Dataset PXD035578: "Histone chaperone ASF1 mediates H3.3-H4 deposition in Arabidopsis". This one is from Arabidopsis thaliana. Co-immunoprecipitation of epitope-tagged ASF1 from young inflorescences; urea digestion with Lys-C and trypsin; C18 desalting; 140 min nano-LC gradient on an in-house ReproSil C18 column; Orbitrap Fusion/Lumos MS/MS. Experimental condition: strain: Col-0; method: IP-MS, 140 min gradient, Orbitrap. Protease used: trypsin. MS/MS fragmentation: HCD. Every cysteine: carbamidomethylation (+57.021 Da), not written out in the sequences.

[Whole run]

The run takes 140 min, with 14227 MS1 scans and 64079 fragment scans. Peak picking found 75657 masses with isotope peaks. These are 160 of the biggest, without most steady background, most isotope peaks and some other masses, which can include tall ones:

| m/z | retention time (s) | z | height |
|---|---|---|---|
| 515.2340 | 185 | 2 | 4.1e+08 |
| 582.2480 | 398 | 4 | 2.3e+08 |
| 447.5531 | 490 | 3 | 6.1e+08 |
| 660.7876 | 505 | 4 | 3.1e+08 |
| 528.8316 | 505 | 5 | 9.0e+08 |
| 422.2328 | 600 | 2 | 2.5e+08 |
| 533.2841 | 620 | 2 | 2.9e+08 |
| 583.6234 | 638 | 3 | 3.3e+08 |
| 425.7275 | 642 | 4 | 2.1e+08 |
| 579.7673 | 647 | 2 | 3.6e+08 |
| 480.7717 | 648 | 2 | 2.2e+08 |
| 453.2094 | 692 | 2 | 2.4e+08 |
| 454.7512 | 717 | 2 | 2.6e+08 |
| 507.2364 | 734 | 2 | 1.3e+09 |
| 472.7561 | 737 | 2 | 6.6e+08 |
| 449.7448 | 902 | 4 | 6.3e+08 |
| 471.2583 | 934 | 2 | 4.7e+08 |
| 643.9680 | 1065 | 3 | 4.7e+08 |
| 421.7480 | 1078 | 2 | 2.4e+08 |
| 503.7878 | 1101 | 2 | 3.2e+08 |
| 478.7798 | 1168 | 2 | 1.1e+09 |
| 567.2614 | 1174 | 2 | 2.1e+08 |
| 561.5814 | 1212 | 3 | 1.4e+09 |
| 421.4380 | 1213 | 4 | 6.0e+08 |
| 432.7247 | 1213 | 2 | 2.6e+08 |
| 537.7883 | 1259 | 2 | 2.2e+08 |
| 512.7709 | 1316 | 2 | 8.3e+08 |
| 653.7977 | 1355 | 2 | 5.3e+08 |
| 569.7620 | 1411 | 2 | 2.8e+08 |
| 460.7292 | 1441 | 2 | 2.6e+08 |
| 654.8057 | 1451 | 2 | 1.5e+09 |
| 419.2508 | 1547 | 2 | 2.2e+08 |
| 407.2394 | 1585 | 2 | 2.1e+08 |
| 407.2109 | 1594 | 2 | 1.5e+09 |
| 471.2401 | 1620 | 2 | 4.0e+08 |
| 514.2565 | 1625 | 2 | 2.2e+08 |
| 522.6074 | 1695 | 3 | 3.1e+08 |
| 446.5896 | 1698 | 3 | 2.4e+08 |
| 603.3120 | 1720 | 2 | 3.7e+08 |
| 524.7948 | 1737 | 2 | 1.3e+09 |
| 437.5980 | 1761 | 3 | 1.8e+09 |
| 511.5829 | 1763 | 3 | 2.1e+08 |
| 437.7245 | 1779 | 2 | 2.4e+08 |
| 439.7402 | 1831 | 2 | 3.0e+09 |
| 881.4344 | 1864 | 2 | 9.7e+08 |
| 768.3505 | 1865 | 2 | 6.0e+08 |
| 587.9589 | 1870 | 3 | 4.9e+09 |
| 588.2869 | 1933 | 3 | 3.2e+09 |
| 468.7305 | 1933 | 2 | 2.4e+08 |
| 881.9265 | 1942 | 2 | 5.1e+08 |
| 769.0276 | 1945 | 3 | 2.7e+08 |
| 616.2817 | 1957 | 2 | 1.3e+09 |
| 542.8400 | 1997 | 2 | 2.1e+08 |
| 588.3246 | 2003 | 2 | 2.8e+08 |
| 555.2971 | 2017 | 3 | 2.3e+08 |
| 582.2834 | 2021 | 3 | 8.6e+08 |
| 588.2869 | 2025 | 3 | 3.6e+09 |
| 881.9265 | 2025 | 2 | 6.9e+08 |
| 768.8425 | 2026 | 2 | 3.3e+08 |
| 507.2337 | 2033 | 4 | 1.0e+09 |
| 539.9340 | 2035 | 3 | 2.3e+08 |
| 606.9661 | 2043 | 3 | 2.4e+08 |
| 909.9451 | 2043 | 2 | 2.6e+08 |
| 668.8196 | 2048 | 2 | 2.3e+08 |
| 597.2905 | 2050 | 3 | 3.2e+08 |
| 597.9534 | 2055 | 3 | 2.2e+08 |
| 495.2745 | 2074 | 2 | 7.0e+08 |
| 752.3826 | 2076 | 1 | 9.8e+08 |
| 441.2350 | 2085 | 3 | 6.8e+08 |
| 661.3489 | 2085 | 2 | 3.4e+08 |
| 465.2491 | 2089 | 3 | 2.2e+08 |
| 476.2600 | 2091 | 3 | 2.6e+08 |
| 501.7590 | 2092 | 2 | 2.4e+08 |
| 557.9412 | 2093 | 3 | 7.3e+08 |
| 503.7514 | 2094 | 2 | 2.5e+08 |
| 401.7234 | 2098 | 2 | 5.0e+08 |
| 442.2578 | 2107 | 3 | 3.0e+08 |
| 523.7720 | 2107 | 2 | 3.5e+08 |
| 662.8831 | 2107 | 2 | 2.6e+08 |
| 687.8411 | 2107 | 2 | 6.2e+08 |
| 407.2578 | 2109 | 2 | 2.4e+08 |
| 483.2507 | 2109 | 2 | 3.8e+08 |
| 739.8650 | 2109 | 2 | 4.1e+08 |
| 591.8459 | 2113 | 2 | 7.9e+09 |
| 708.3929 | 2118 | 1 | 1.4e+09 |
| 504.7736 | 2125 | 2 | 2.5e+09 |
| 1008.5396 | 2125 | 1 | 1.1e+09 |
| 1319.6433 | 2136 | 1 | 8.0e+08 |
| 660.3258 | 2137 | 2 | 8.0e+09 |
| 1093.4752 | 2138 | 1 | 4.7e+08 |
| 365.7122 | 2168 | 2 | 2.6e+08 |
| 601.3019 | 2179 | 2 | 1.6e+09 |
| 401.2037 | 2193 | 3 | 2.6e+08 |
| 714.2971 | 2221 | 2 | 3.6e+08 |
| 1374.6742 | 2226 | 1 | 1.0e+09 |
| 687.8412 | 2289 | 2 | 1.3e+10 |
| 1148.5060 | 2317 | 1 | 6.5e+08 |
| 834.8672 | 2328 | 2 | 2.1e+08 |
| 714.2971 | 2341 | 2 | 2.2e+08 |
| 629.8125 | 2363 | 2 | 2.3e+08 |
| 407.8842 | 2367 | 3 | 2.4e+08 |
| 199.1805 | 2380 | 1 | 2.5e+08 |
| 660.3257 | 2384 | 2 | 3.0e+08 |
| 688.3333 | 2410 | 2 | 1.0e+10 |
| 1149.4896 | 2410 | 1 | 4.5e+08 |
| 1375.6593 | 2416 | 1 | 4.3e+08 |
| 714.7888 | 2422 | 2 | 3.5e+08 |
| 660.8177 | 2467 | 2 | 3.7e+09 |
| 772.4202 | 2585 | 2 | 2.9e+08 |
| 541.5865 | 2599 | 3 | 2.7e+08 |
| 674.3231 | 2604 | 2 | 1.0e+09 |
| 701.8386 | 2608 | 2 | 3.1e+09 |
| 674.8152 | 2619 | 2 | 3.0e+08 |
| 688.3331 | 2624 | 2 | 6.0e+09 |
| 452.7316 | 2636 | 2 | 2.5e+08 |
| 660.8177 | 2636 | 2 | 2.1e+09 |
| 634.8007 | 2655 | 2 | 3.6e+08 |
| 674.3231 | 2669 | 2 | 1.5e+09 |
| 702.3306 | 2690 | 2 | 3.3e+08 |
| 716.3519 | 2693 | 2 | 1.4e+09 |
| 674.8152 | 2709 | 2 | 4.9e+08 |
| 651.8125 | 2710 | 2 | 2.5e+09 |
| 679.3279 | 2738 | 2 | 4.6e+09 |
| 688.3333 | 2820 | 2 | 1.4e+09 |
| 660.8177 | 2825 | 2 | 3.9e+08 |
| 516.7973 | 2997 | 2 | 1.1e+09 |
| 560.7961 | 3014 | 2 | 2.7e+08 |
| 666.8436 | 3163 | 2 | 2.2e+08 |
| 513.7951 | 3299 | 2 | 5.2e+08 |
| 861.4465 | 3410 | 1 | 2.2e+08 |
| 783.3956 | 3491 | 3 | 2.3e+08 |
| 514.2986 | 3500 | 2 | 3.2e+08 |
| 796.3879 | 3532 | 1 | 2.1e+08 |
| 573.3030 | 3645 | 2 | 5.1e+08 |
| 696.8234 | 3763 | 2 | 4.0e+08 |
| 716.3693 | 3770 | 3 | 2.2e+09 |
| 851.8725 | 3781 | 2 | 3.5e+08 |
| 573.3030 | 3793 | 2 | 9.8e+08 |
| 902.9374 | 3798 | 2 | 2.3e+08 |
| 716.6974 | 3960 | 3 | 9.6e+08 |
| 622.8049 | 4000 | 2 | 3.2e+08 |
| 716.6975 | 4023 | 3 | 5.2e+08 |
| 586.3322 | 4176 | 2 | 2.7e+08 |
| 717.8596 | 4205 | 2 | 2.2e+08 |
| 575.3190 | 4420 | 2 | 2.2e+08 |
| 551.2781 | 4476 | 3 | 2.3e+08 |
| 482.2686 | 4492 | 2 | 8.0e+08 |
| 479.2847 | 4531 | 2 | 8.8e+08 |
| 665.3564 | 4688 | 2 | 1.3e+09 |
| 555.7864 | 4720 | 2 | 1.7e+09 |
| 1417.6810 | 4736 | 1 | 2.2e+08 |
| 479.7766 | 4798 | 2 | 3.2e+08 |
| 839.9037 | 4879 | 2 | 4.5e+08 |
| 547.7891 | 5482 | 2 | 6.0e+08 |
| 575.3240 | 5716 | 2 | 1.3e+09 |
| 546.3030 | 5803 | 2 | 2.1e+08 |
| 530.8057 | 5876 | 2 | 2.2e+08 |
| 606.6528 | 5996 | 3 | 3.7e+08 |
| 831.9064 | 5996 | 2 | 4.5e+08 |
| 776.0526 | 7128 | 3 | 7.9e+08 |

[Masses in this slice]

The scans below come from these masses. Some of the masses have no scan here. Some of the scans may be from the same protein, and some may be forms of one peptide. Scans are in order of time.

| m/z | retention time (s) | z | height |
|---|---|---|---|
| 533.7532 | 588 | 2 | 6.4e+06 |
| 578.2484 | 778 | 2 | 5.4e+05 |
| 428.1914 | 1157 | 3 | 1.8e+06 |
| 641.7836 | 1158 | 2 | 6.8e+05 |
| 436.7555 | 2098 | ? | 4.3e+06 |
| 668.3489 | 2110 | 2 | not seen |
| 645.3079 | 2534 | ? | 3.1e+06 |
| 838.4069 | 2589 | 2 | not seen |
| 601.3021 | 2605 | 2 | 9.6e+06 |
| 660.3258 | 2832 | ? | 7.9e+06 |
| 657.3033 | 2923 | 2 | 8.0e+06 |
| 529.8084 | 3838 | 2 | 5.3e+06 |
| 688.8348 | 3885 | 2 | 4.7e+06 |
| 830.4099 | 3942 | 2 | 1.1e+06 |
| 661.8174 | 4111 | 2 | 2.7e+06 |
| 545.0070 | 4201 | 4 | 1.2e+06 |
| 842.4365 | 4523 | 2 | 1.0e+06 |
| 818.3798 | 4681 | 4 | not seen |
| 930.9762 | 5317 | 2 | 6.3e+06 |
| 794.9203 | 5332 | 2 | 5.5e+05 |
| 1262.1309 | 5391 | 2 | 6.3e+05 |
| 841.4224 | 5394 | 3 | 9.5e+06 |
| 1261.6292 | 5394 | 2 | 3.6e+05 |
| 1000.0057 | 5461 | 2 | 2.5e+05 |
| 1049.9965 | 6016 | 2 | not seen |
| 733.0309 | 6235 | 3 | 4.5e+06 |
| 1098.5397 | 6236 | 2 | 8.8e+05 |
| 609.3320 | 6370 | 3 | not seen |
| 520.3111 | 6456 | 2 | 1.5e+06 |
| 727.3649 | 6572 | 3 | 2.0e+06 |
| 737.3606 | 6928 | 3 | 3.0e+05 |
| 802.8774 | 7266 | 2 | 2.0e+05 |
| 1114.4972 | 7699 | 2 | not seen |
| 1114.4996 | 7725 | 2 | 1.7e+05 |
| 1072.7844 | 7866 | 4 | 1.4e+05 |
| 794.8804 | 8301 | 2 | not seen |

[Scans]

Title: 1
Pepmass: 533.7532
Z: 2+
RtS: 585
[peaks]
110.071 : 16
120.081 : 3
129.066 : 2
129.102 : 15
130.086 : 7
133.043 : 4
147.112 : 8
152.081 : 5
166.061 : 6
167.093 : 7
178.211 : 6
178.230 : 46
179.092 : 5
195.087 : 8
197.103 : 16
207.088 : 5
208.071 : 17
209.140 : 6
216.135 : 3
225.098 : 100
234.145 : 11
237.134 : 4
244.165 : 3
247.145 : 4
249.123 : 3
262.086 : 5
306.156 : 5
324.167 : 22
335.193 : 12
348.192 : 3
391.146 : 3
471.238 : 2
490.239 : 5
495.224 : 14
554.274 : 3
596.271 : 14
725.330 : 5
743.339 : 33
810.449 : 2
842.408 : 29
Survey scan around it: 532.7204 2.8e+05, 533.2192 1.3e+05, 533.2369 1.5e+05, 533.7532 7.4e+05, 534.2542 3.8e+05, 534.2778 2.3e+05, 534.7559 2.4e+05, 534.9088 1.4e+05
First choice: SHVFTCTSK (99%)
Peaks accounted for:
* 110.071 = immonium H
* 120.081 = immonium F
* 129.102 = y(1)-H2O+
* 130.086 = y(1)-NH3+
* 133.043 = immonium C(cam)
* 147.112 = y(1)+
* 197.103 = a(2)+
* 207.088 = b(2)-H2O+
* 209.140 = HV-CO internal
* 216.135 = y(2)-H2O+
* 225.098 = b(2)+
* 234.145 = y(2)+
* 237.134 = HV internal
* 247.145 = VF internal
* 249.123 = FT internal
* 262.086 = TC internal
* 306.156 = b(3)-H2O+
* 324.167 = b(3)+
* 335.193 = y(3)+
* 348.192 = VFT internal
* 471.238 = b(4)+
* 490.239 = y(8)++
* 495.224 = y(4)+
* 554.274 = b(5)-H2O+
* 596.271 = y(5)+
* 725.330 = y(6)-H2O+
* 743.339 = y(6)+
* 842.408 = y(7)+

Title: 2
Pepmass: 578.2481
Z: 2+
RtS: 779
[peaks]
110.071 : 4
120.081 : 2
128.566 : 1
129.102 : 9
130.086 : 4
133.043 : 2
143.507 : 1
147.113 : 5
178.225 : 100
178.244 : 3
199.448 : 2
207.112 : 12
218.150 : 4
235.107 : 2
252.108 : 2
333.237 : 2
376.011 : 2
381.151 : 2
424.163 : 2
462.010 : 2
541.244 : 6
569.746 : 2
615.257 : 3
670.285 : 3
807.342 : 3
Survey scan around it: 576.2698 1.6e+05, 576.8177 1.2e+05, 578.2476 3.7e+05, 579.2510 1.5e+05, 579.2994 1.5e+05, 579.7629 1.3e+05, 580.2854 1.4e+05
First choice: SFNHEYCAK (99%)
Peaks accounted for:
* 110.071 = immonium H
* 120.081 = immonium F
* 129.102 = y(1)-H2O+
* 130.086 = y(1)-NH3+
* 133.043 = immonium C(cam)
* 147.113 = y(1)+
* 207.112 = a(2)+
* 218.150 = y(2)+
* 235.107 = b(2)+
* 381.151 = b(6)-NH3++
* 541.244 = y(4)+
* 615.257 = b(5)+
* 670.285 = y(5)+
* 807.342 = y(6)+

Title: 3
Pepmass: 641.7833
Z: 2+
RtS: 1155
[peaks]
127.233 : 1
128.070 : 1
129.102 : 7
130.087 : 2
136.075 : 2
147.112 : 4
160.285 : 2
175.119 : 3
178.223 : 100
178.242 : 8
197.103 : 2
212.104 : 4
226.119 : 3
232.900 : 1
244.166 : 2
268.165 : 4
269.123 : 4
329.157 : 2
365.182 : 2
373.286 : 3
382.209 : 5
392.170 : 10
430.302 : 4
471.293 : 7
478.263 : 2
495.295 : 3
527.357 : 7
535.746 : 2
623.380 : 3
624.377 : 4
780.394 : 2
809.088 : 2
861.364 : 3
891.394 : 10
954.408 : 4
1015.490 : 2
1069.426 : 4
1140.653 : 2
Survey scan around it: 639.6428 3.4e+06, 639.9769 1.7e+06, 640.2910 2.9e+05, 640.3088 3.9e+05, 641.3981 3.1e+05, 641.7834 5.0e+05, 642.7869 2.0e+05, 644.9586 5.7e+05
First choice: GRDGYNLDGCR (90%)
Peaks accounted for:
* 136.075 = immonium Y
* 175.119 = y(1)+
* 197.103 = b(2)-NH3+
* 329.157 = b(3)+
* 392.170 = y(3)+
* 891.394 = b(8)+
* 954.408 = y(8)+
* 1069.426 = y(9)+

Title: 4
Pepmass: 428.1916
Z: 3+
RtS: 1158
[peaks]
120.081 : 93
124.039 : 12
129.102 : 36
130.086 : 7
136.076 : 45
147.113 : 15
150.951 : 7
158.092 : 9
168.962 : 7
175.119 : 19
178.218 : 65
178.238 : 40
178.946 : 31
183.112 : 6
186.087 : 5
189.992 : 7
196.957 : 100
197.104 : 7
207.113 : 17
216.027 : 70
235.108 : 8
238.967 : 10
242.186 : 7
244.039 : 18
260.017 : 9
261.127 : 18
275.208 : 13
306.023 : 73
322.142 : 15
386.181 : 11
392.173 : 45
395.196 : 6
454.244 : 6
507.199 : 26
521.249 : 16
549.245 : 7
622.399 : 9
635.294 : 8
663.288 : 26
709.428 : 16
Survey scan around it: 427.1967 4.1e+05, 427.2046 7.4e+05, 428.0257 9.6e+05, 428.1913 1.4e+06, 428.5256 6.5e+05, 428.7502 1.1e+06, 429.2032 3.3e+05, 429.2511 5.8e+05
First choice: GRDGYNLDGCR (99%)
Peaks accounted for:
* 136.076 = immonium Y
* 158.092 = y(1)-NH3+
* 175.119 = y(1)+
* 197.104 = b(2)-NH3+
* 386.181 = b(4)+
* 392.173 = y(3)+
* 507.199 = y(4)+
* 521.249 = a(5)+
* 549.245 = b(5)+
* 635.294 = a(6)+
* 663.288 = b(6)+

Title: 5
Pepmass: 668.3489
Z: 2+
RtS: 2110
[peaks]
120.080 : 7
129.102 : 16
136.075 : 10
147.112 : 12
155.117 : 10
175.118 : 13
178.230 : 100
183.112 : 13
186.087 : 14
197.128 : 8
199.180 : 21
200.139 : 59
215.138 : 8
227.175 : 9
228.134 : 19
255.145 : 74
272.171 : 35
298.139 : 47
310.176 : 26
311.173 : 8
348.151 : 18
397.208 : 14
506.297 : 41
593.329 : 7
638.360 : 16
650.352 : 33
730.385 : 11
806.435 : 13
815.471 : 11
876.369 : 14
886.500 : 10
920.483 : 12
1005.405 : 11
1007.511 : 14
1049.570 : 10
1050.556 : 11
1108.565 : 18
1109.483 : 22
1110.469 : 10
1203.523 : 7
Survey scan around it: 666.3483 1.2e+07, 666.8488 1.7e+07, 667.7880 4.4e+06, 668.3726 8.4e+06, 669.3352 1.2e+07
First choice: NLTSNGVGSPVYK (99%)
Peaks accounted for:
* 129.102 = y(1)-H2O+
* 136.075 = immonium Y
* 147.112 = y(1)+
* 200.139 = a(2)+
* 228.134 = b(2)+
* 310.176 = y(2)+
* 311.173 = b(3)-H2O+
* 506.297 = y(4)+
* 593.329 = y(5)+
* 650.352 = y(6)+
* 806.435 = y(8)+
* 920.483 = y(9)+
* 1007.511 = y(10)+
* 1108.565 = y(11)+

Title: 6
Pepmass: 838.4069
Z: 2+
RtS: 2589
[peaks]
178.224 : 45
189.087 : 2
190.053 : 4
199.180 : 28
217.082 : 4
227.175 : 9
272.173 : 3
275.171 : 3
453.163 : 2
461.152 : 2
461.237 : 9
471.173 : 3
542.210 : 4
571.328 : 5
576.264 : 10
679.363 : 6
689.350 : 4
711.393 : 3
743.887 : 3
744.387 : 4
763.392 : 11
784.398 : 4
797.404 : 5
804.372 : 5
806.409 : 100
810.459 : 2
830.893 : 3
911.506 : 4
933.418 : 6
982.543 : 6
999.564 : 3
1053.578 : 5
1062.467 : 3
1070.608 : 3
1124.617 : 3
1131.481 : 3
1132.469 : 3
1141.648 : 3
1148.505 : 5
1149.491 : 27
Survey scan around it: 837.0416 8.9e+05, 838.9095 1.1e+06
First choice: (+42.01)-M(+15.99)ESEAAATVQATRPR (90%)
Peaks accounted for:
* 190.053 = b(1)+
* 272.173 = y(2)+
* 471.173 = b(4)-CH4SO+
* 542.210 = b(5)-CH4SO+
* 571.328 = y(11)++
* 679.363 = y(13)++
* 711.393 = y(6)-NH3+
* 743.887 = y(14)++
* 744.387 = y(14)++ M+1
* 806.409 = precursor-CH4SO++
* 810.459 = y(7)-NH3+
* 911.506 = y(8)-NH3+
* 982.543 = y(9)-NH3+
* 999.564 = y(9)+
* 1053.578 = y(10)-NH3+
* 1070.608 = y(10)+
* 1124.617 = y(11)-NH3+
* 1141.648 = y(11)+

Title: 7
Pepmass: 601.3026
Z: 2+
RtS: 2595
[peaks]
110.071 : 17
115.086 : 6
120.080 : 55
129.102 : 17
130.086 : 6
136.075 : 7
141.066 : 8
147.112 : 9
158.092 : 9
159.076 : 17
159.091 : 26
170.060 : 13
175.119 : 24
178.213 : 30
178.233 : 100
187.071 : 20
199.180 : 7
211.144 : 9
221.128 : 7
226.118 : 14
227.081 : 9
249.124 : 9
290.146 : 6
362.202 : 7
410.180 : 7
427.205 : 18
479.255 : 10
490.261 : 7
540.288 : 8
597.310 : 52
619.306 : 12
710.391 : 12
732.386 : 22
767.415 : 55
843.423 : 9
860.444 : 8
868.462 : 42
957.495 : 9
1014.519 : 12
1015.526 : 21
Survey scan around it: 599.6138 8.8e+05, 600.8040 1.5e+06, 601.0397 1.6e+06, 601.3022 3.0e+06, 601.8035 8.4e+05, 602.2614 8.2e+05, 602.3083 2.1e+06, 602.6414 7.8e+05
First choice: WGPQLEQAGSK as its M+1 isotope (90%)
Peaks accounted for:
* 129.102 = y(1)-H2O+
* 130.086 = y(1)-NH3+
* 147.112 = y(1)+
* 159.091 = immonium W
* 362.202 = y(4)+
* 479.255 = y(9)++
* 490.261 = y(5)+
* 619.306 = y(6)+
* 732.386 = y(7)+
* 843.423 = y(8)-NH3+
* 860.444 = y(8)+
* 957.495 = y(9)+
* 1014.519 = y(10)+
* 1015.526 = y(10)+ M+1

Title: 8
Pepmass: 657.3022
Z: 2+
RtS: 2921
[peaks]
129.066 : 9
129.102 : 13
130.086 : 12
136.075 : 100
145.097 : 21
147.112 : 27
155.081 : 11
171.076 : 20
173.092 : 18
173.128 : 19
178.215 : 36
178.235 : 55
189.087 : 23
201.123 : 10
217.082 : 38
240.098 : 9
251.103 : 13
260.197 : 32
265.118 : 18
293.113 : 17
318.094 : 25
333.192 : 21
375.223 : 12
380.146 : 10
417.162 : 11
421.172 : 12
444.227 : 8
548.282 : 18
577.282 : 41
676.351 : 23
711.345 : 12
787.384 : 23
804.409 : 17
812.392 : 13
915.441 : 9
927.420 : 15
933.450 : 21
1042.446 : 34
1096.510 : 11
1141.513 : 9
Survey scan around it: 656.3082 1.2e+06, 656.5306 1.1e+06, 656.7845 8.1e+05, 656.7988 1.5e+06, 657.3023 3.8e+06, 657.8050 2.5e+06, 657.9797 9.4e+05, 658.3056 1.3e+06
First choice: ATVDDTYSQWK (99%)
Peaks accounted for:
* 129.102 = y(1)-H2O+
* 130.086 = y(1)-NH3+
* 136.075 = immonium Y
* 145.097 = a(2)+
* 147.112 = y(1)+
* 155.081 = b(2)-H2O+
* 173.092 = b(2)+
* 333.192 = y(2)+
* 444.227 = y(3)-NH3+
* 548.282 = y(4)+
* 711.345 = y(5)+
* 812.392 = y(6)+
* 927.420 = y(7)+
* 1042.446 = y(8)+
* 1141.513 = y(9)+
Probable second peptide in the scan: TDYEQVSDDIK [z=2] - b(2)+ 217.082, y(2)+ 260.197, y(3)+ 375.223, b(3)+ 380.146, y(5)+ 577.282, y(6)+ 676.351, y(7)+ 804.409, y(8)+ 933.450, y(9)+ 1096.510

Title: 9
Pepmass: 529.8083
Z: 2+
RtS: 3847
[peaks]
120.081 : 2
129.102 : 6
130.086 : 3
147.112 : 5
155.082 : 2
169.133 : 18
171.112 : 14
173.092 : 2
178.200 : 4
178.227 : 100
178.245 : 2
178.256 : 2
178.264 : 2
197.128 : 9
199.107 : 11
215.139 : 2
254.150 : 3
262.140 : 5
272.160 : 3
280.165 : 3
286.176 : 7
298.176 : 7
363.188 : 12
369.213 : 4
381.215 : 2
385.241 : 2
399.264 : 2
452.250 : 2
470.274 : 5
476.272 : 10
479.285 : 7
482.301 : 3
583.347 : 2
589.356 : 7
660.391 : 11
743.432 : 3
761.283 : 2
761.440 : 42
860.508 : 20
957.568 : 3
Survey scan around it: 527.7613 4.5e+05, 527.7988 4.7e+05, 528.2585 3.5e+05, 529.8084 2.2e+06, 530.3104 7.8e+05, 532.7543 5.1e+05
First choice: TPVTAILTDK (99%)
Peaks accounted for:
* 129.102 = y(1)-H2O+
* 130.086 = y(1)-NH3+
* 147.112 = y(1)+
* 155.082 = TA-H2O internal
* 169.133 = PV-CO internal
* 171.112 = a(2)+
* 173.092 = TA internal
* 197.128 = PV internal
* 199.107 = b(2)+
* 215.139 = LT internal
* 254.150 = VTA-H2O internal
* 262.140 = y(2)+
* 272.160 = VTA internal
* 280.165 = b(3)-H2O+
* 286.176 = y(5)-H2O++
* 298.176 = b(3)+
* 363.188 = y(3)+
* 369.213 = PVTA internal
* 381.215 = b(4)-H2O+
* 452.250 = b(5)-H2O+
* 470.274 = y(9)-H2O++
* 476.272 = y(4)+
* 479.285 = y(9)++
* 482.301 = PVTAI internal
* 583.347 = b(6)+
* 589.356 = y(5)+
* 660.391 = y(6)+
* 743.432 = y(7)-H2O+
* 761.440 = y(7)+
* 860.508 = y(8)+
* 957.568 = y(9)+

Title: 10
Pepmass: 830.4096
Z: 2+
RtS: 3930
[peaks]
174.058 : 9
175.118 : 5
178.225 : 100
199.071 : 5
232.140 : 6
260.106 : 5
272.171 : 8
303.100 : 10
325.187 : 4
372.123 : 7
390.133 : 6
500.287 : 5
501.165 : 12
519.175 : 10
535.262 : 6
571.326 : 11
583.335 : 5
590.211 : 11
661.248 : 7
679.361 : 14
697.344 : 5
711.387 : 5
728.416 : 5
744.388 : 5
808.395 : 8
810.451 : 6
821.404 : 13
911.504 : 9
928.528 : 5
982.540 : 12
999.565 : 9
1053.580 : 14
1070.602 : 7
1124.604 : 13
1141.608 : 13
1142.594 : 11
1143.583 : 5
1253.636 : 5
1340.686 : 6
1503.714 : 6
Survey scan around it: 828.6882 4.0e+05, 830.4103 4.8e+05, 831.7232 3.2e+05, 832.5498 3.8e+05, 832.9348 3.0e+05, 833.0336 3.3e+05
Against scan 6, the neutral mass is about 15.99 Da lighter. Recurring here: scan 6's y(2)+, y(9)+, y(10)+, y(11)++ and y(13)++. Shifted by that mass: that scan's b(1)+ to 174.058.
First choice: (+42.01)-MESEAAATVQATRPR (99%)
Peaks accounted for:
* 174.058 = b(1)+
* 175.118 = y(1)+
* 272.171 = y(2)+
* 303.100 = b(2)+
* 372.123 = b(3)-H2O+
* 390.133 = b(3)+
* 500.287 = y(9)++
* 501.165 = b(4)-H2O+
* 519.175 = b(4)+
* 571.326 = y(11)++
* 583.335 = y(5)-NH3+
* 590.211 = b(5)+
* 661.248 = b(6)+
* 679.361 = y(13)++
* 711.387 = y(6)-NH3+
* 728.416 = y(6)+
* 810.451 = y(7)-NH3+
* 821.404 = precursor-H2O++
* 911.504 = y(8)-NH3+
* 928.528 = y(8)+
* 982.540 = y(9)-NH3+
* 999.565 = y(9)+
* 1053.580 = y(10)-NH3+
* 1070.602 = y(10)+
* 1340.686 = y(13)-NH3+

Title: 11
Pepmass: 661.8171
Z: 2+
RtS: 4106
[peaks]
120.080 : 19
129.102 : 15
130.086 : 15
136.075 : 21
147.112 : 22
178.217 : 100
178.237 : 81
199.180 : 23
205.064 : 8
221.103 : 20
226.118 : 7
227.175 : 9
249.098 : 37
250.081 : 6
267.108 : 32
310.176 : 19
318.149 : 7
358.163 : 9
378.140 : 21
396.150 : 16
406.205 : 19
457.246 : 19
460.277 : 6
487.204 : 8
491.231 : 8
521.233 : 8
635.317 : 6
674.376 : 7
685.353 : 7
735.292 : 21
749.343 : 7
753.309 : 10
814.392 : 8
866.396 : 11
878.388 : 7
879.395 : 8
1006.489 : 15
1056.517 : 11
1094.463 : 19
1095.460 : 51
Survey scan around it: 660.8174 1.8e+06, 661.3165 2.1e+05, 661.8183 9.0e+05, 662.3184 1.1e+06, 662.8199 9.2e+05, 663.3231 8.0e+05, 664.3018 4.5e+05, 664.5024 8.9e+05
First choice: EHEIEDIFYK (99%)
Peaks accounted for:
* 120.080 = immonium F
* 129.102 = y(1)-H2O+
* 130.086 = y(1)-NH3+
* 136.075 = immonium Y
* 147.112 = y(1)+
* 249.098 = b(2)-H2O+
* 267.108 = b(2)+
* 310.176 = y(2)+
* 358.163 = IED internal
* 378.140 = b(3)-H2O+
* 396.150 = b(3)+
* 457.246 = y(3)+
* 487.204 = EIED internal
* 491.231 = b(4)-H2O+
* 685.353 = y(5)+
* 735.292 = b(6)-H2O+
* 753.309 = b(6)+
* 814.392 = y(6)+
* 866.396 = b(7)+
* 1056.517 = y(8)+

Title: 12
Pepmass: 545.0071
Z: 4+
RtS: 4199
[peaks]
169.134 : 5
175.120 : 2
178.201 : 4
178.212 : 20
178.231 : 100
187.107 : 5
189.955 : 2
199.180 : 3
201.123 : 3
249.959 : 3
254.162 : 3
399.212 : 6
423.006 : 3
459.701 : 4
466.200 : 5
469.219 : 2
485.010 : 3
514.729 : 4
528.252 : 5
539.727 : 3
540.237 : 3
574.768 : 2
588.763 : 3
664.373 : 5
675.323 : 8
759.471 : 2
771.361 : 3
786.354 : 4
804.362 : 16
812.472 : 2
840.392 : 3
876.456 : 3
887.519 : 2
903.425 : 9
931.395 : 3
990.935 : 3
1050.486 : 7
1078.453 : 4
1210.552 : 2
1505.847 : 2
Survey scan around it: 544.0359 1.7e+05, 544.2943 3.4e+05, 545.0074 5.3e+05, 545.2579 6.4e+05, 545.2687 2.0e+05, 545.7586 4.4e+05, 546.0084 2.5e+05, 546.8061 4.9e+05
First choice: VPPRPPCYCFVEFEHSR (99%)
Peaks accounted for:
* 169.134 = a(2)+
* 175.120 = y(1)+
* 399.212 = y(3)+
* 528.252 = y(4)+
* 675.323 = y(5)+
* 771.361 = PRPPCY internal
* 786.354 = y(6)-H2O+
* 804.362 = y(6)+
* 903.425 = y(7)+
* 990.935 = y(15)++
* 1050.486 = y(8)+
* 1210.552 = y(9)+

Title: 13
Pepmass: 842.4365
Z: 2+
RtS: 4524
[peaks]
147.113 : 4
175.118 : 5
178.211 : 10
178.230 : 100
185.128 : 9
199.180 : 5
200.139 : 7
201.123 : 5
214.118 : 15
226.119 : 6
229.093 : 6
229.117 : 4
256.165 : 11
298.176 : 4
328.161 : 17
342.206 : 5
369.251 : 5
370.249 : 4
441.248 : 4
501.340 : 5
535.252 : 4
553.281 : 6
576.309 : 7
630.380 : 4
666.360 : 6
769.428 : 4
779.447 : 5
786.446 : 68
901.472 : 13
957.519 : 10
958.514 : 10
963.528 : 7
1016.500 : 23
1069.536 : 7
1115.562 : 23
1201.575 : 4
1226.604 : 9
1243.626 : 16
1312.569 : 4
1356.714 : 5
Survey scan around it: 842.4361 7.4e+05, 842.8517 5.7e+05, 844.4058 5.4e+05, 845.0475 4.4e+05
First choice: VNNLQVDDPISSINR (99%)
Peaks accounted for:
* 175.118 = y(1)+
* 201.123 = IS internal
* 214.118 = b(2)+
* 229.093 = NN internal
* 298.176 = PIS internal
* 328.161 = b(3)+
* 441.248 = b(4)+
* 576.309 = y(5)+
* 786.446 = y(7)+
* 901.472 = y(8)+
* 1016.500 = y(9)+
* 1115.562 = y(10)+
* 1226.604 = y(11)-NH3+
* 1243.626 = y(11)+
* 1356.714 = y(12)+

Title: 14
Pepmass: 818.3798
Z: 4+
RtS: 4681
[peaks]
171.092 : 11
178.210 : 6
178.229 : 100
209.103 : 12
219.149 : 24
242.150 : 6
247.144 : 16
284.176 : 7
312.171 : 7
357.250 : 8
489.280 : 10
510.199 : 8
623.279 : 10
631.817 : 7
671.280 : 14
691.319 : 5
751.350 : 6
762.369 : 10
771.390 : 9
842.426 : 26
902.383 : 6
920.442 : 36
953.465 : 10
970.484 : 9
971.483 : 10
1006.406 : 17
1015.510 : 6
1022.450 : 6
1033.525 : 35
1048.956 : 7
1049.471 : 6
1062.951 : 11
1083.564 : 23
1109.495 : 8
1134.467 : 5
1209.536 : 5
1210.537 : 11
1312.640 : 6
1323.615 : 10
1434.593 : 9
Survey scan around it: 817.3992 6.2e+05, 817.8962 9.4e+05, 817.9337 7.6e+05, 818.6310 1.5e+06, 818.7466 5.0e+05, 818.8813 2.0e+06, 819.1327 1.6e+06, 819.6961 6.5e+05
First choice: AHDADLHCVDWNPHDNNLILTGSADNTVR (90%)
Peaks accounted for:
* 209.103 = b(2)+
* 489.280 = y(4)+
* 510.199 = b(5)+
* 623.279 = b(6)+
* 671.280 = b(17)+++
* 691.319 = PHDNNL internal
* 751.350 = y(20)+++
* 762.369 = y(7)+
* 920.442 = y(9)+
* 1006.406 = b(17)++
* 1015.510 = y(10)-H2O+
* 1033.525 = y(10)+
* 1062.951 = b(18)++
* 1134.467 = b(10)+
* 1434.593 = b(12)+

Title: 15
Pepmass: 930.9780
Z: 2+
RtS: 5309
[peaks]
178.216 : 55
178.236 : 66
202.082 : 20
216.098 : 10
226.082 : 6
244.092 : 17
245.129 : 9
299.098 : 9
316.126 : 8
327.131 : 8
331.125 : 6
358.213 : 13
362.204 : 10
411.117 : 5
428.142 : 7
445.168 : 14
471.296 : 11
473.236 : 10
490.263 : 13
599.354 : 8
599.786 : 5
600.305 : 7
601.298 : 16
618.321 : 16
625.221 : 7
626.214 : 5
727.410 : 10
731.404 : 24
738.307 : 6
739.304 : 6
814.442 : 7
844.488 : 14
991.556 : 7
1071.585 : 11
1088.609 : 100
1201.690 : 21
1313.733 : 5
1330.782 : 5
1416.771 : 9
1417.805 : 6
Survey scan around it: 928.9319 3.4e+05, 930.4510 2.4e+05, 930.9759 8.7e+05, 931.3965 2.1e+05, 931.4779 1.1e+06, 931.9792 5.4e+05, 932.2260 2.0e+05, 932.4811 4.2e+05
First choice: SNNESQLPFLLQQSQK (99%)
Peaks accounted for:
* 202.082 = b(2)+
* 216.098 = SQ internal
* 226.082 = NE-H2O internal
* 244.092 = NE internal
* 245.129 = PF internal
* 299.098 = b(3)-NH3+
* 316.126 = b(3)+
* 331.125 = NES internal
* 358.213 = LPF internal
* 362.204 = y(3)+
* 428.142 = b(4)-NH3+
* 445.168 = b(4)+
* 471.296 = LPFL internal
* 473.236 = y(4)-NH3+
* 490.263 = y(4)+
* 599.354 = PFLLQ internal
* 600.305 = y(5)-H2O+
* 601.298 = y(5)-NH3+
* 618.321 = y(5)+
* 727.410 = PFLLQQ internal
* 731.404 = y(6)+
* 844.488 = y(7)+
* 991.556 = y(8)+
* 1071.585 = y(9)-NH3+
* 1088.609 = y(9)+
* 1201.690 = y(10)+
* 1416.771 = y(12)+

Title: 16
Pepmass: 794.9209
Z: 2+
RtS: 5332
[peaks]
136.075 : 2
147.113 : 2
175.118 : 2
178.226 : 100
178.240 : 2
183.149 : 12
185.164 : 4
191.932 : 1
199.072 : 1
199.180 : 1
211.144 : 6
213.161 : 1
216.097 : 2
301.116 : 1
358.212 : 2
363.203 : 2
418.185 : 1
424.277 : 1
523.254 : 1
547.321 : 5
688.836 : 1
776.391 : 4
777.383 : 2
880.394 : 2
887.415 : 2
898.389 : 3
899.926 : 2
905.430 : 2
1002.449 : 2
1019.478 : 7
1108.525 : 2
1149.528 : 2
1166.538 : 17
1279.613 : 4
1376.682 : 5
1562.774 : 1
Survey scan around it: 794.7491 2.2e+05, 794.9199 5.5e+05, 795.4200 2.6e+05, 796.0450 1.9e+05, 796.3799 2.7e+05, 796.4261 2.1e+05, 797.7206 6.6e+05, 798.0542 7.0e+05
First choice: VIPIFNENDAISTR (99%)
Peaks accounted for:
* 175.118 = y(1)+
* 185.164 = a(2)+
* 213.161 = b(2)+
* 301.116 = NDA internal
* 358.212 = PIF internal
* 363.203 = y(3)+
* 547.321 = y(5)+
* 688.836 = y(12)++
* 776.391 = y(7)+
* 887.415 = y(8)-H2O+
* 905.430 = y(8)+
* 1002.449 = y(9)-NH3+
* 1019.478 = y(9)+
* 1149.528 = y(10)-NH3+
* 1166.538 = y(10)+
* 1279.613 = y(11)+
* 1376.682 = y(12)+

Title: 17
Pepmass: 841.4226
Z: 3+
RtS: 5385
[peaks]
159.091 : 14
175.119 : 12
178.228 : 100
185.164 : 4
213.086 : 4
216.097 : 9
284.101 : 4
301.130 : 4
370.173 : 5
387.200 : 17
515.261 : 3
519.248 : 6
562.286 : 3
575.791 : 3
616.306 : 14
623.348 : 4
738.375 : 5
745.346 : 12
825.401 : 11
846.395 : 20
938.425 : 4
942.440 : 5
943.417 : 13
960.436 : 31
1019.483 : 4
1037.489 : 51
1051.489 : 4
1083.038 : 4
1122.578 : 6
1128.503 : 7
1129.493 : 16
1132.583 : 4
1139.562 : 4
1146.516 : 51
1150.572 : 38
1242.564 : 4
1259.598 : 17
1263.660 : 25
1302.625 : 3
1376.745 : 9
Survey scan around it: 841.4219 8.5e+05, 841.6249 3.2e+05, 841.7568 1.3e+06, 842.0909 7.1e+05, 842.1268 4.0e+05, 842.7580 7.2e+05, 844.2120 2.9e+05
First choice: IVATHTDSPDILIWNTETQPDR (99%)
Peaks accounted for:
* 159.091 = immonium W
* 175.119 = y(1)+
* 185.164 = a(2)+
* 213.086 = PD internal
* 216.097 = NT internal
* 301.130 = WN internal
* 370.173 = y(3)-NH3+
* 387.200 = y(3)+
* 515.261 = y(4)+
* 519.248 = b(10)++
* 575.791 = b(11)++
* 616.306 = y(5)+
* 623.348 = b(6)+
* 738.375 = b(7)+
* 745.346 = y(6)+
* 825.401 = b(8)+
* 846.395 = y(7)+
* 942.440 = y(8)-H2O+
* 943.417 = y(8)-NH3+
* 960.436 = y(8)+
* 1019.483 = b(10)-H2O+
* 1037.489 = b(10)+
* 1122.578 = a(11)+
* 1128.503 = y(9)-H2O+
* 1129.493 = y(9)-NH3+
* 1146.516 = y(9)+
* 1150.572 = b(11)+
* 1242.564 = y(10)-NH3+
* 1259.598 = y(10)+
* 1263.660 = b(12)+
* 1376.745 = b(13)+

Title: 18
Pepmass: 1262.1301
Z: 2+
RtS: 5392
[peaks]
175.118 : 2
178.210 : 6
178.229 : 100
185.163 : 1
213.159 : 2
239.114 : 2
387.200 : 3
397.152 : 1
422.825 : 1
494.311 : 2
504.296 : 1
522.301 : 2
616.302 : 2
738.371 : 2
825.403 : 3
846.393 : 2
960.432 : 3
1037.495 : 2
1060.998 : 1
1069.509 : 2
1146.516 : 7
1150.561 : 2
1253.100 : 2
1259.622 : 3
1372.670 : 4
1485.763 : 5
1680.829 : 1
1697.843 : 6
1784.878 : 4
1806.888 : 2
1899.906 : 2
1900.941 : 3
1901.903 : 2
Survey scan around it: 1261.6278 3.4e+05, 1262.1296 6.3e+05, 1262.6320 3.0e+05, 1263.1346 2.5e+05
First choice: IVATHTDSPDILIWNTETQPDR as its M+1 isotope (99%)
Peaks accounted for:
* 175.118 = y(1)+
* 185.163 = a(2)+
* 213.159 = b(2)+
* 387.200 = y(3)+
* 504.296 = b(5)-H2O+
* 522.301 = b(5)+
* 616.302 = y(5)+
* 738.371 = b(7)+
* 825.403 = b(8)+
* 846.393 = y(7)+
* 960.432 = y(8)+
* 1037.495 = b(10)+
* 1060.998 = y(18)-NH3++
* 1069.509 = y(18)++
* 1146.516 = y(9)+
* 1150.561 = b(11)+
* 1253.100 = precursor-NH3++
* 1372.670 = y(11)+
* 1485.763 = y(12)+
* 1680.829 = y(14)-NH3+
* 1697.843 = y(14)+
* 1784.878 = y(15)+
* 1899.906 = y(16)+

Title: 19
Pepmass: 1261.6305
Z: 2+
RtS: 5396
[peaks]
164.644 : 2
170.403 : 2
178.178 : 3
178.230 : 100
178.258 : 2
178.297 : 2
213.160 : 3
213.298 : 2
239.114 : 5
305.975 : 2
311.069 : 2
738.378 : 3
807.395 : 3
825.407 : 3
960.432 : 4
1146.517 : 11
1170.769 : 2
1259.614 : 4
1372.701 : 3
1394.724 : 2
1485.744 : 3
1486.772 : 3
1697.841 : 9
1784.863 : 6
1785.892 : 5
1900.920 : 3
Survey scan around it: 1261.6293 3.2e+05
Same neutral mass as scan 17, at another charge and at about the same time. The peaks in common include scan 17's b(7)+, b(8)+, y(8)+, y(9)+ and y(10)+.
First choice: IVATHTDSPDILIWNTETQPDR (90%)
Peaks accounted for:
* 213.160 = b(2)+
* 738.378 = b(7)+
* 807.395 = b(8)-H2O+
* 825.407 = b(8)+
* 960.432 = y(8)+
* 1146.517 = y(9)+
* 1259.614 = y(10)+
* 1372.701 = y(11)+
* 1485.744 = y(12)+
* 1697.841 = y(14)+
* 1784.863 = y(15)+

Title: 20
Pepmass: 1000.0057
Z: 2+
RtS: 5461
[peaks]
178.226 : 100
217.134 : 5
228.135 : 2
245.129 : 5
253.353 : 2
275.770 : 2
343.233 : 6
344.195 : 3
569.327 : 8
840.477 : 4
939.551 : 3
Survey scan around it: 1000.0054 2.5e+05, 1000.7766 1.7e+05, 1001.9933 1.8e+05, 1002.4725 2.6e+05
First choice: AEPFVEDNSAVASLPEPVK (60%)
Peaks accounted for:
* 343.233 = y(3)+
* 569.327 = y(5)+
* 840.477 = y(8)+
* 939.551 = y(9)+

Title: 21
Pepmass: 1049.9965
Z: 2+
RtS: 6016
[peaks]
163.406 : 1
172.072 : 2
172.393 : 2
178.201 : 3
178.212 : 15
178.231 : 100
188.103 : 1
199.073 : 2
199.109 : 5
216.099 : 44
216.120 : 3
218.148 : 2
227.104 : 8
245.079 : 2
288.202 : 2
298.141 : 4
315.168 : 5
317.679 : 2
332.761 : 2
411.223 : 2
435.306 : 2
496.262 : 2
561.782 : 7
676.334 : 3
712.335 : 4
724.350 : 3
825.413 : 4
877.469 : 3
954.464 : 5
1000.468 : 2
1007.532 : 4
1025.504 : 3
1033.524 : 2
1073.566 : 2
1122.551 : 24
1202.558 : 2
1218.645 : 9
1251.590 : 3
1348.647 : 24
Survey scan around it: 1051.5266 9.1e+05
First choice: none found

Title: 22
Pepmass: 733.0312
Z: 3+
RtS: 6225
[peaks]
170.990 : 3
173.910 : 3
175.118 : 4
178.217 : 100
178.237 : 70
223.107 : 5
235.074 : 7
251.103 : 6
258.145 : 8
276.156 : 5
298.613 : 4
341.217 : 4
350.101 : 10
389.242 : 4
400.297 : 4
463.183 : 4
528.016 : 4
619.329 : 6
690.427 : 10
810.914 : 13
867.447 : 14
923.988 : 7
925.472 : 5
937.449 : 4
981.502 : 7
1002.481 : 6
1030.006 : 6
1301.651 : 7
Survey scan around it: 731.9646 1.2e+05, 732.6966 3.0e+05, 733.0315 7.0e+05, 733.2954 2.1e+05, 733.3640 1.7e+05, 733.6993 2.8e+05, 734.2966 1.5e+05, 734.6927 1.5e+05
First choice: M(+15.99)SDLIYRPEDEVLTELEK as its M+1 isotope (90%)
Peaks accounted for:
* 235.074 = b(2)+
* 258.145 = y(2)-H2O+
* 276.156 = y(2)+
* 350.101 = b(3)+
* 389.242 = y(3)+
* 463.183 = b(4)+
* 619.329 = y(5)+
* 810.914 = y(13)++
* 867.447 = y(14)++
* 923.988 = y(15)++
* 981.502 = y(16)++
* 1301.651 = y(11)+

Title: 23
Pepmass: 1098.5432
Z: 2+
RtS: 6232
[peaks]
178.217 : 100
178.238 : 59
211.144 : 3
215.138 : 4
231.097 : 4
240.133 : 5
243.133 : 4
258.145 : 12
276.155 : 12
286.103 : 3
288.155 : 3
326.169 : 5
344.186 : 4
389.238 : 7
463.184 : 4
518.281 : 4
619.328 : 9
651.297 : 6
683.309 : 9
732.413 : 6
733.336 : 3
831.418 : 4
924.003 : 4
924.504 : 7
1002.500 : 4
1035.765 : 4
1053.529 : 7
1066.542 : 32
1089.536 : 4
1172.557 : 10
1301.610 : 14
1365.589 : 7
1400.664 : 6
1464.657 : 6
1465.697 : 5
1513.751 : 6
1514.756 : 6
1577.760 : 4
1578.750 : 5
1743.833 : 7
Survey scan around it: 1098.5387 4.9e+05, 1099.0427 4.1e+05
First choice: M(+15.99)SDLIYRPEDEVLTELEK (90%)
Peaks accounted for:
* 258.145 = y(2)-H2O+
* 276.155 = y(2)+
* 286.103 = b(3)-CH4SO+
* 389.238 = y(3)+
* 463.184 = b(4)+
* 518.281 = y(4)+
* 619.328 = y(5)+
* 683.309 = b(11)++
* 732.413 = y(6)+
* 924.003 = y(15)++
* 924.504 = y(15)++ M+1
* 1066.542 = precursor-CH4SO++
* 1089.536 = precursor-H2O++
* 1172.557 = b(10)-CH4SO+
* 1365.589 = b(11)+
* 1400.664 = b(12)-CH4SO+
* 1464.657 = b(12)+
* 1513.751 = b(13)-CH4SO+
* 1514.756 = b(13)-CH4SO+ M+1
* 1577.760 = b(13)+
* 1578.750 = b(13)+ M+1
* 1743.833 = b(15)-CH4SO+

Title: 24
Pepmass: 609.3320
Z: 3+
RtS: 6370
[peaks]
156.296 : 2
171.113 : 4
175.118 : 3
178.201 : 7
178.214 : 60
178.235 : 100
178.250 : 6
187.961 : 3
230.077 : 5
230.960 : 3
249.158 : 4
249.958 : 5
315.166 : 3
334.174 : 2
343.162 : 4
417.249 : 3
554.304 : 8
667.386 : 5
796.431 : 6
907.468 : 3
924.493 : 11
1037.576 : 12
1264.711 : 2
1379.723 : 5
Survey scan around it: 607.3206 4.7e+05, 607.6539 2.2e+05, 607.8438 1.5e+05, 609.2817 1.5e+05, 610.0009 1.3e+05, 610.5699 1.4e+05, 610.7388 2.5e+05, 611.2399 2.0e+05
First choice: TPVTYLNITRLTDYR (80%)
Peaks accounted for:
* 171.113 = a(2)+
* 175.118 = y(1)+
* 334.174 = y(5)++
* 907.468 = y(7)-NH3+
* 924.493 = y(7)+
* 1037.576 = y(8)+
* 1264.711 = y(10)+

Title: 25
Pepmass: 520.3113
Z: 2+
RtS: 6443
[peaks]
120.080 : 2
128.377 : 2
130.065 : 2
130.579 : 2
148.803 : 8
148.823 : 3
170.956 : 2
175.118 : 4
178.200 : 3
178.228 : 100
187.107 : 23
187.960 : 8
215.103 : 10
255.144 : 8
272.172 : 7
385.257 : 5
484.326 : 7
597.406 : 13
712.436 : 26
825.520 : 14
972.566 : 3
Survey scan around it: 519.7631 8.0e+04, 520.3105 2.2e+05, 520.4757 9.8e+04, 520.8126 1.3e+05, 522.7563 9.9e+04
First choice: DVIDLVIPR (99%)
Peaks accounted for:
* 175.118 = y(1)+
* 187.107 = a(2)+
* 215.103 = b(2)+
* 255.144 = y(2)-NH3+
* 272.172 = y(2)+
* 385.257 = y(3)+
* 484.326 = y(4)+
* 597.406 = y(5)+
* 712.436 = y(6)+
* 825.520 = y(7)+

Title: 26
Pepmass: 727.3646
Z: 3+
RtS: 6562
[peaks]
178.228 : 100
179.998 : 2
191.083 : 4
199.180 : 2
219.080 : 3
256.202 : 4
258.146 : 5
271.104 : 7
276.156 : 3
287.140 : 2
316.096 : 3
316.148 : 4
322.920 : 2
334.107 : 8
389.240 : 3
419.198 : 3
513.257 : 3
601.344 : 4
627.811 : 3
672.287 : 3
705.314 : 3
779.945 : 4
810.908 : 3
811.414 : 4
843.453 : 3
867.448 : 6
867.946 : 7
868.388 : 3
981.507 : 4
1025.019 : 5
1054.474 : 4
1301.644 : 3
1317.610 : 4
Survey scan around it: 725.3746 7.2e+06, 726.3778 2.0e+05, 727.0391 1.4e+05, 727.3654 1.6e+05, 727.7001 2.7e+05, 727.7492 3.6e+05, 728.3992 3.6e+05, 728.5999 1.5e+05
First choice: MSDLIYRPEDEVLTELEK (90%)
Peaks accounted for:
* 191.083 = a(2)+
* 219.080 = b(2)+
* 258.146 = y(2)-H2O+
* 276.156 = y(2)+
* 316.096 = b(3)-H2O+
* 316.148 = SDL internal
* 334.107 = b(3)+
* 389.240 = y(3)+
* 810.908 = y(13)++
* 811.414 = y(13)++ M+1
* 867.448 = y(14)++
* 867.946 = y(14)++ M+1
* 981.507 = y(16)++
* 1025.019 = y(17)++
* 1301.644 = y(11)+

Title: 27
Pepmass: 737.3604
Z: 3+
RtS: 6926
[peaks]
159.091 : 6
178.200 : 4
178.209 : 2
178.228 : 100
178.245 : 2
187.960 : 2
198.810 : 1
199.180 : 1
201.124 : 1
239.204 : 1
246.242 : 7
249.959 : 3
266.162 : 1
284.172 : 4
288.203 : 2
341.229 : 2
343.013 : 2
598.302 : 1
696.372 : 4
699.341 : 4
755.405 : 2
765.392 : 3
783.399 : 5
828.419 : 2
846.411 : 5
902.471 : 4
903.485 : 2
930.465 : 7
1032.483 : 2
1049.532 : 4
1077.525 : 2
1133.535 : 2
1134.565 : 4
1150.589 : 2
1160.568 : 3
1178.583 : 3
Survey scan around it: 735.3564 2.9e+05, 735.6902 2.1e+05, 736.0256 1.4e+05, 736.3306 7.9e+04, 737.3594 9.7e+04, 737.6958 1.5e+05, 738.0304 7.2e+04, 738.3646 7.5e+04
First choice: RALPEESFFTWFTDAQHK (99%)
Peaks accounted for:
* 159.091 = immonium W
* 266.162 = y(2)-H2O+
* 284.172 = y(2)+
* 341.229 = b(3)+
* 696.372 = b(6)+
* 699.341 = y(6)+
* 755.405 = a(7)+
* 765.392 = b(7)-H2O+
* 783.399 = b(7)+
* 846.411 = y(7)+
* 902.471 = a(8)+
* 930.465 = b(8)+
* 1032.483 = y(8)+
* 1133.535 = y(9)+
* 1150.589 = a(10)+
* 1160.568 = b(10)-H2O+
* 1178.583 = b(10)+

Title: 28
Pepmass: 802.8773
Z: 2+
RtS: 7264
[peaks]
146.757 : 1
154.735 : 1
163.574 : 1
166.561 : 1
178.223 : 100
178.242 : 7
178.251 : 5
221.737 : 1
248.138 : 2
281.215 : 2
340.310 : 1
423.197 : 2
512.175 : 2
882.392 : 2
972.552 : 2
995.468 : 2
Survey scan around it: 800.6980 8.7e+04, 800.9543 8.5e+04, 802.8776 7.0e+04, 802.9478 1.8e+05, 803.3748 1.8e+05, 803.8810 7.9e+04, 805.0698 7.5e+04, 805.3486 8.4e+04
First choice: SHDGDIVSAIM(+15.99)ELTT (60%)
Peaks accounted for:
* 512.175 = b(5)+
* 882.392 = b(9)+
* 995.468 = b(10)+

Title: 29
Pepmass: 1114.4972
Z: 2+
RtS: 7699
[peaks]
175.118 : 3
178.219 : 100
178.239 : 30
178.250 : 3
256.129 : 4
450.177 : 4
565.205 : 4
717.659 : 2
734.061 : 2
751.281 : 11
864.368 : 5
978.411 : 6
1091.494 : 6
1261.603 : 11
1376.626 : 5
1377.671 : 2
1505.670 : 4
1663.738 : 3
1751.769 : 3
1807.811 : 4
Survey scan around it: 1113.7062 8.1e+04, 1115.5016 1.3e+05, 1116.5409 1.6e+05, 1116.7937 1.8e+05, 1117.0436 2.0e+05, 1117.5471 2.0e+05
First choice: SSVFGSSAEDGLLNIWDCDR (99%)
Peaks accounted for:
* 175.118 = y(1)+
* 256.129 = b(3)-H2O+
* 450.177 = y(3)+
* 565.205 = y(4)+
* 751.281 = y(5)+
* 864.368 = y(6)+
* 978.411 = y(7)+
* 1091.494 = y(8)+
* 1261.603 = y(10)+
* 1376.626 = y(11)+
* 1505.670 = y(12)+
* 1663.738 = y(14)+

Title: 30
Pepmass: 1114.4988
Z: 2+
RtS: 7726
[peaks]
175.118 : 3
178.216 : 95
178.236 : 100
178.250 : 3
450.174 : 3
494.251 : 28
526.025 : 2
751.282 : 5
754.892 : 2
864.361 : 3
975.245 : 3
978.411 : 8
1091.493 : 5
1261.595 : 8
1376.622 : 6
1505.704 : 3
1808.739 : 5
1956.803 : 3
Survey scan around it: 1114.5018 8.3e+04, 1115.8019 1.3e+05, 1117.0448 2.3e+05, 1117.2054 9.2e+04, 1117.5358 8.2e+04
Same precursor as scan 29 and at about the same time. Shared peaks include that scan's y(1)+, y(3)+, y(5)+, y(6)+, y(7)+, y(8)+, y(10)+ and y(11)+.
First choice: SSVFGSSAEDGLLNIWDCDR (90%)
Peaks accounted for:
* 175.118 = y(1)+
* 450.174 = y(3)+
* 751.282 = y(5)+
* 864.361 = y(6)+
* 978.411 = y(7)+
* 1091.493 = y(8)+
* 1261.595 = y(10)+
* 1376.622 = y(11)+

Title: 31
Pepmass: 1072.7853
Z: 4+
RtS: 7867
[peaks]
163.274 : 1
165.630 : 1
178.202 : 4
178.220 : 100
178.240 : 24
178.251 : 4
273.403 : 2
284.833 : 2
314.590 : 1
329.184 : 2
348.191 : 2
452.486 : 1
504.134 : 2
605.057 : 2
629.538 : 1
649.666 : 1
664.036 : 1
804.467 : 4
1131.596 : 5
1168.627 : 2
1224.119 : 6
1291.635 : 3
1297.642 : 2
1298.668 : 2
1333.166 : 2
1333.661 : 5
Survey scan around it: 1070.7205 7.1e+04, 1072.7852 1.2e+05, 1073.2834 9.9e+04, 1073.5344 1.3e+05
First choice: YAVLGAPDSRPDLLLIGHQDDAEFALAM(+15.99)CPTEPFVLSGGK as its M+1 isotope (60%)
Peaks accounted for:
* 348.191 = y(4)+
* 804.467 = y(8)+
* 1131.596 = y(11)+
* 1224.119 = b(23)++
* 1291.635 = y(12)+
* 1297.642 = b(24)++
* 1333.166 = b(25)++
* 1333.661 = b(25)++ M+1

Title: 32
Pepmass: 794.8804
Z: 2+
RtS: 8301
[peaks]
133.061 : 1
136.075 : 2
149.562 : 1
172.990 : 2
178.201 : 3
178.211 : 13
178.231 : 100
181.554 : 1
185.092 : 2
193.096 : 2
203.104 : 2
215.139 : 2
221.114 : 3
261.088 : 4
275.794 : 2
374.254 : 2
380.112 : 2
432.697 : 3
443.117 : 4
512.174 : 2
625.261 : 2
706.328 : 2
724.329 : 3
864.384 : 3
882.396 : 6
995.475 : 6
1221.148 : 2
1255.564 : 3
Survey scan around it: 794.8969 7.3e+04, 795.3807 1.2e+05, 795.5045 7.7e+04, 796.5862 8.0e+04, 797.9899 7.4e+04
First choice: SHDGDIVSAIMELTT (99%)
Peaks accounted for:
* 203.104 = y(2)-H2O+
* 221.114 = y(2)+
* 432.697 = b(9)-H2O++
* 512.174 = b(5)+
* 625.261 = b(6)+
* 724.329 = b(7)+
* 864.384 = b(9)-H2O+
* 882.396 = b(9)+
* 995.475 = b(10)+
* 1255.564 = b(12)+

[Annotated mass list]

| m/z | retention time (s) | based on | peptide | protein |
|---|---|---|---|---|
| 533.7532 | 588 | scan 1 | SHVFTCTSK | MSI5 |
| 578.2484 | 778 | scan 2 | SFNHEYCAK | P5CSA |
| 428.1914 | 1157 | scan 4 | GRDGYNLDGCR | SR34A |
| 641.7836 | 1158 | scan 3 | GRDGYNLDGCR | SR34A |
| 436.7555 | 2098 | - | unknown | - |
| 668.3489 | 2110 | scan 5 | NLTSNGVGSPVYK | MSI5 |
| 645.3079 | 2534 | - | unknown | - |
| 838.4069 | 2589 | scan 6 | (+42.01)-M(+15.99)ESEAAATVQATRPR | MSI5 |
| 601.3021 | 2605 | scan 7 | WGPQLEQAGSK as its M+1 isotope | MSI5 |
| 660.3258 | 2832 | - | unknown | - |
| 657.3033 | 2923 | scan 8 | ATVDDTYSQWK | MSI5 |
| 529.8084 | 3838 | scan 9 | TPVTAILTDK | MSI5 |
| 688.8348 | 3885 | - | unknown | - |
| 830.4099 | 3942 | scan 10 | (+42.01)-MESEAAATVQATRPR | MSI5 |
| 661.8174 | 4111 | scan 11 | EHEIEDIFYK | SR34A |
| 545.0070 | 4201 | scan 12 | VPPRPPCYCFVEFEHSR | SR34A |
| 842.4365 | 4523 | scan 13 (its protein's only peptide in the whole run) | VNNLQVDDPISSINR | DUF7 (rests on one peptide) |
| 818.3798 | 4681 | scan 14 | AHDADLHCVDWNPHDNNLILTGSADNTVR | MSI5 |
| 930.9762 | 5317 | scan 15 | SNNESQLPFLLQQSQK | MSI5 |
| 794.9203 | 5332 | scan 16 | VIPIFNENDAISTR | P5CSA |
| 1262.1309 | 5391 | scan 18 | IVATHTDSPDILIWNTETQPDR as its M+1 isotope | MSI5 |
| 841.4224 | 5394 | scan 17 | IVATHTDSPDILIWNTETQPDR | MSI5 |
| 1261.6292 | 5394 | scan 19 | IVATHTDSPDILIWNTETQPDR | MSI5 |
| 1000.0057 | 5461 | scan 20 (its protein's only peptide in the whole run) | AEPFVEDNSAVASLPEPVK (uncertain) | Uncharacterized protein At2g26470 (O48714), if the peptide is right (rests on one peptide) |
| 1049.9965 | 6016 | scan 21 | unknown | - |
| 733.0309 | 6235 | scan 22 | M(+15.99)SDLIYRPEDEVLTELEK as its M+1 isotope | MSI5 |
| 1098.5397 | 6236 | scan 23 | M(+15.99)SDLIYRPEDEVLTELEK | MSI5 |
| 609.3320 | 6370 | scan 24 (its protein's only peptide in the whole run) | TPVTYLNITRLTDYR (uncertain) | TBL1 (or a close relative), if the peptide is right (rests on one peptide) |
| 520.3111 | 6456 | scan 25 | DVIDLVIPR | P5CSA (or a close relative) |
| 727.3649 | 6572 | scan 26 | MSDLIYRPEDEVLTELEK | MSI5 |
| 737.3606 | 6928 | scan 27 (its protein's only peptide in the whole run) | RALPEESFFTWFTDAQHK | NRP1 (rests on one peptide) |
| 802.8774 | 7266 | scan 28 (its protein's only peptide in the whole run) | SHDGDIVSAIM(+15.99)ELTT (uncertain) | At3g49470, if the peptide is right (rests on one peptide) |
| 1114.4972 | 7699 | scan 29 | SSVFGSSAEDGLLNIWDCDR | MSI5 |
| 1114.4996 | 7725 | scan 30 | SSVFGSSAEDGLLNIWDCDR | MSI5 |
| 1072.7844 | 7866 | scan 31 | YAVLGAPDSRPDLLLIGHQDDAEFALAM(+15.99)CPTEPFVLSGGK as its M+1 isotope (uncertain) | MSI5, if the peptide is right |
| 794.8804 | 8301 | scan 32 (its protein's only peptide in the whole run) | SHDGDIVSAIMELTT | At3g49470 (rests on one peptide) |

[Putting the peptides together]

- Scans 1, 5, 6, 7, 8, 9, 10, 14, 15, 17, 18, 19, 22, 23, 26, 29 and 30: 11 peptides of WD-40 repeat-containing protein MSI5 (MSI5, Q9SU78). These scans cover residues 1-15, 20-29, 36-62, 86-96, 159-180, 315-343, 349-361, 379-398, 458-475 and 478-486 of its 487 residues. Scan 31 may belong here too.
- Scans 2, 16 and 25: 3 peptides of Delta-1-pyrroline-5-carboxylate synthase A (P5CSA, P54887). These scans cover residues 149-162, 482-490 and 592-600 of its 717 residues. 1 of the peptides could also come from a close relative.
- Scans 3, 4, 11 and 12: 3 peptides of Serine/arginine-rich splicing factor SR34A (SR34A, A2RVS6). These scans cover residues 20-29, 40-56 and 64-74 of its 300 residues.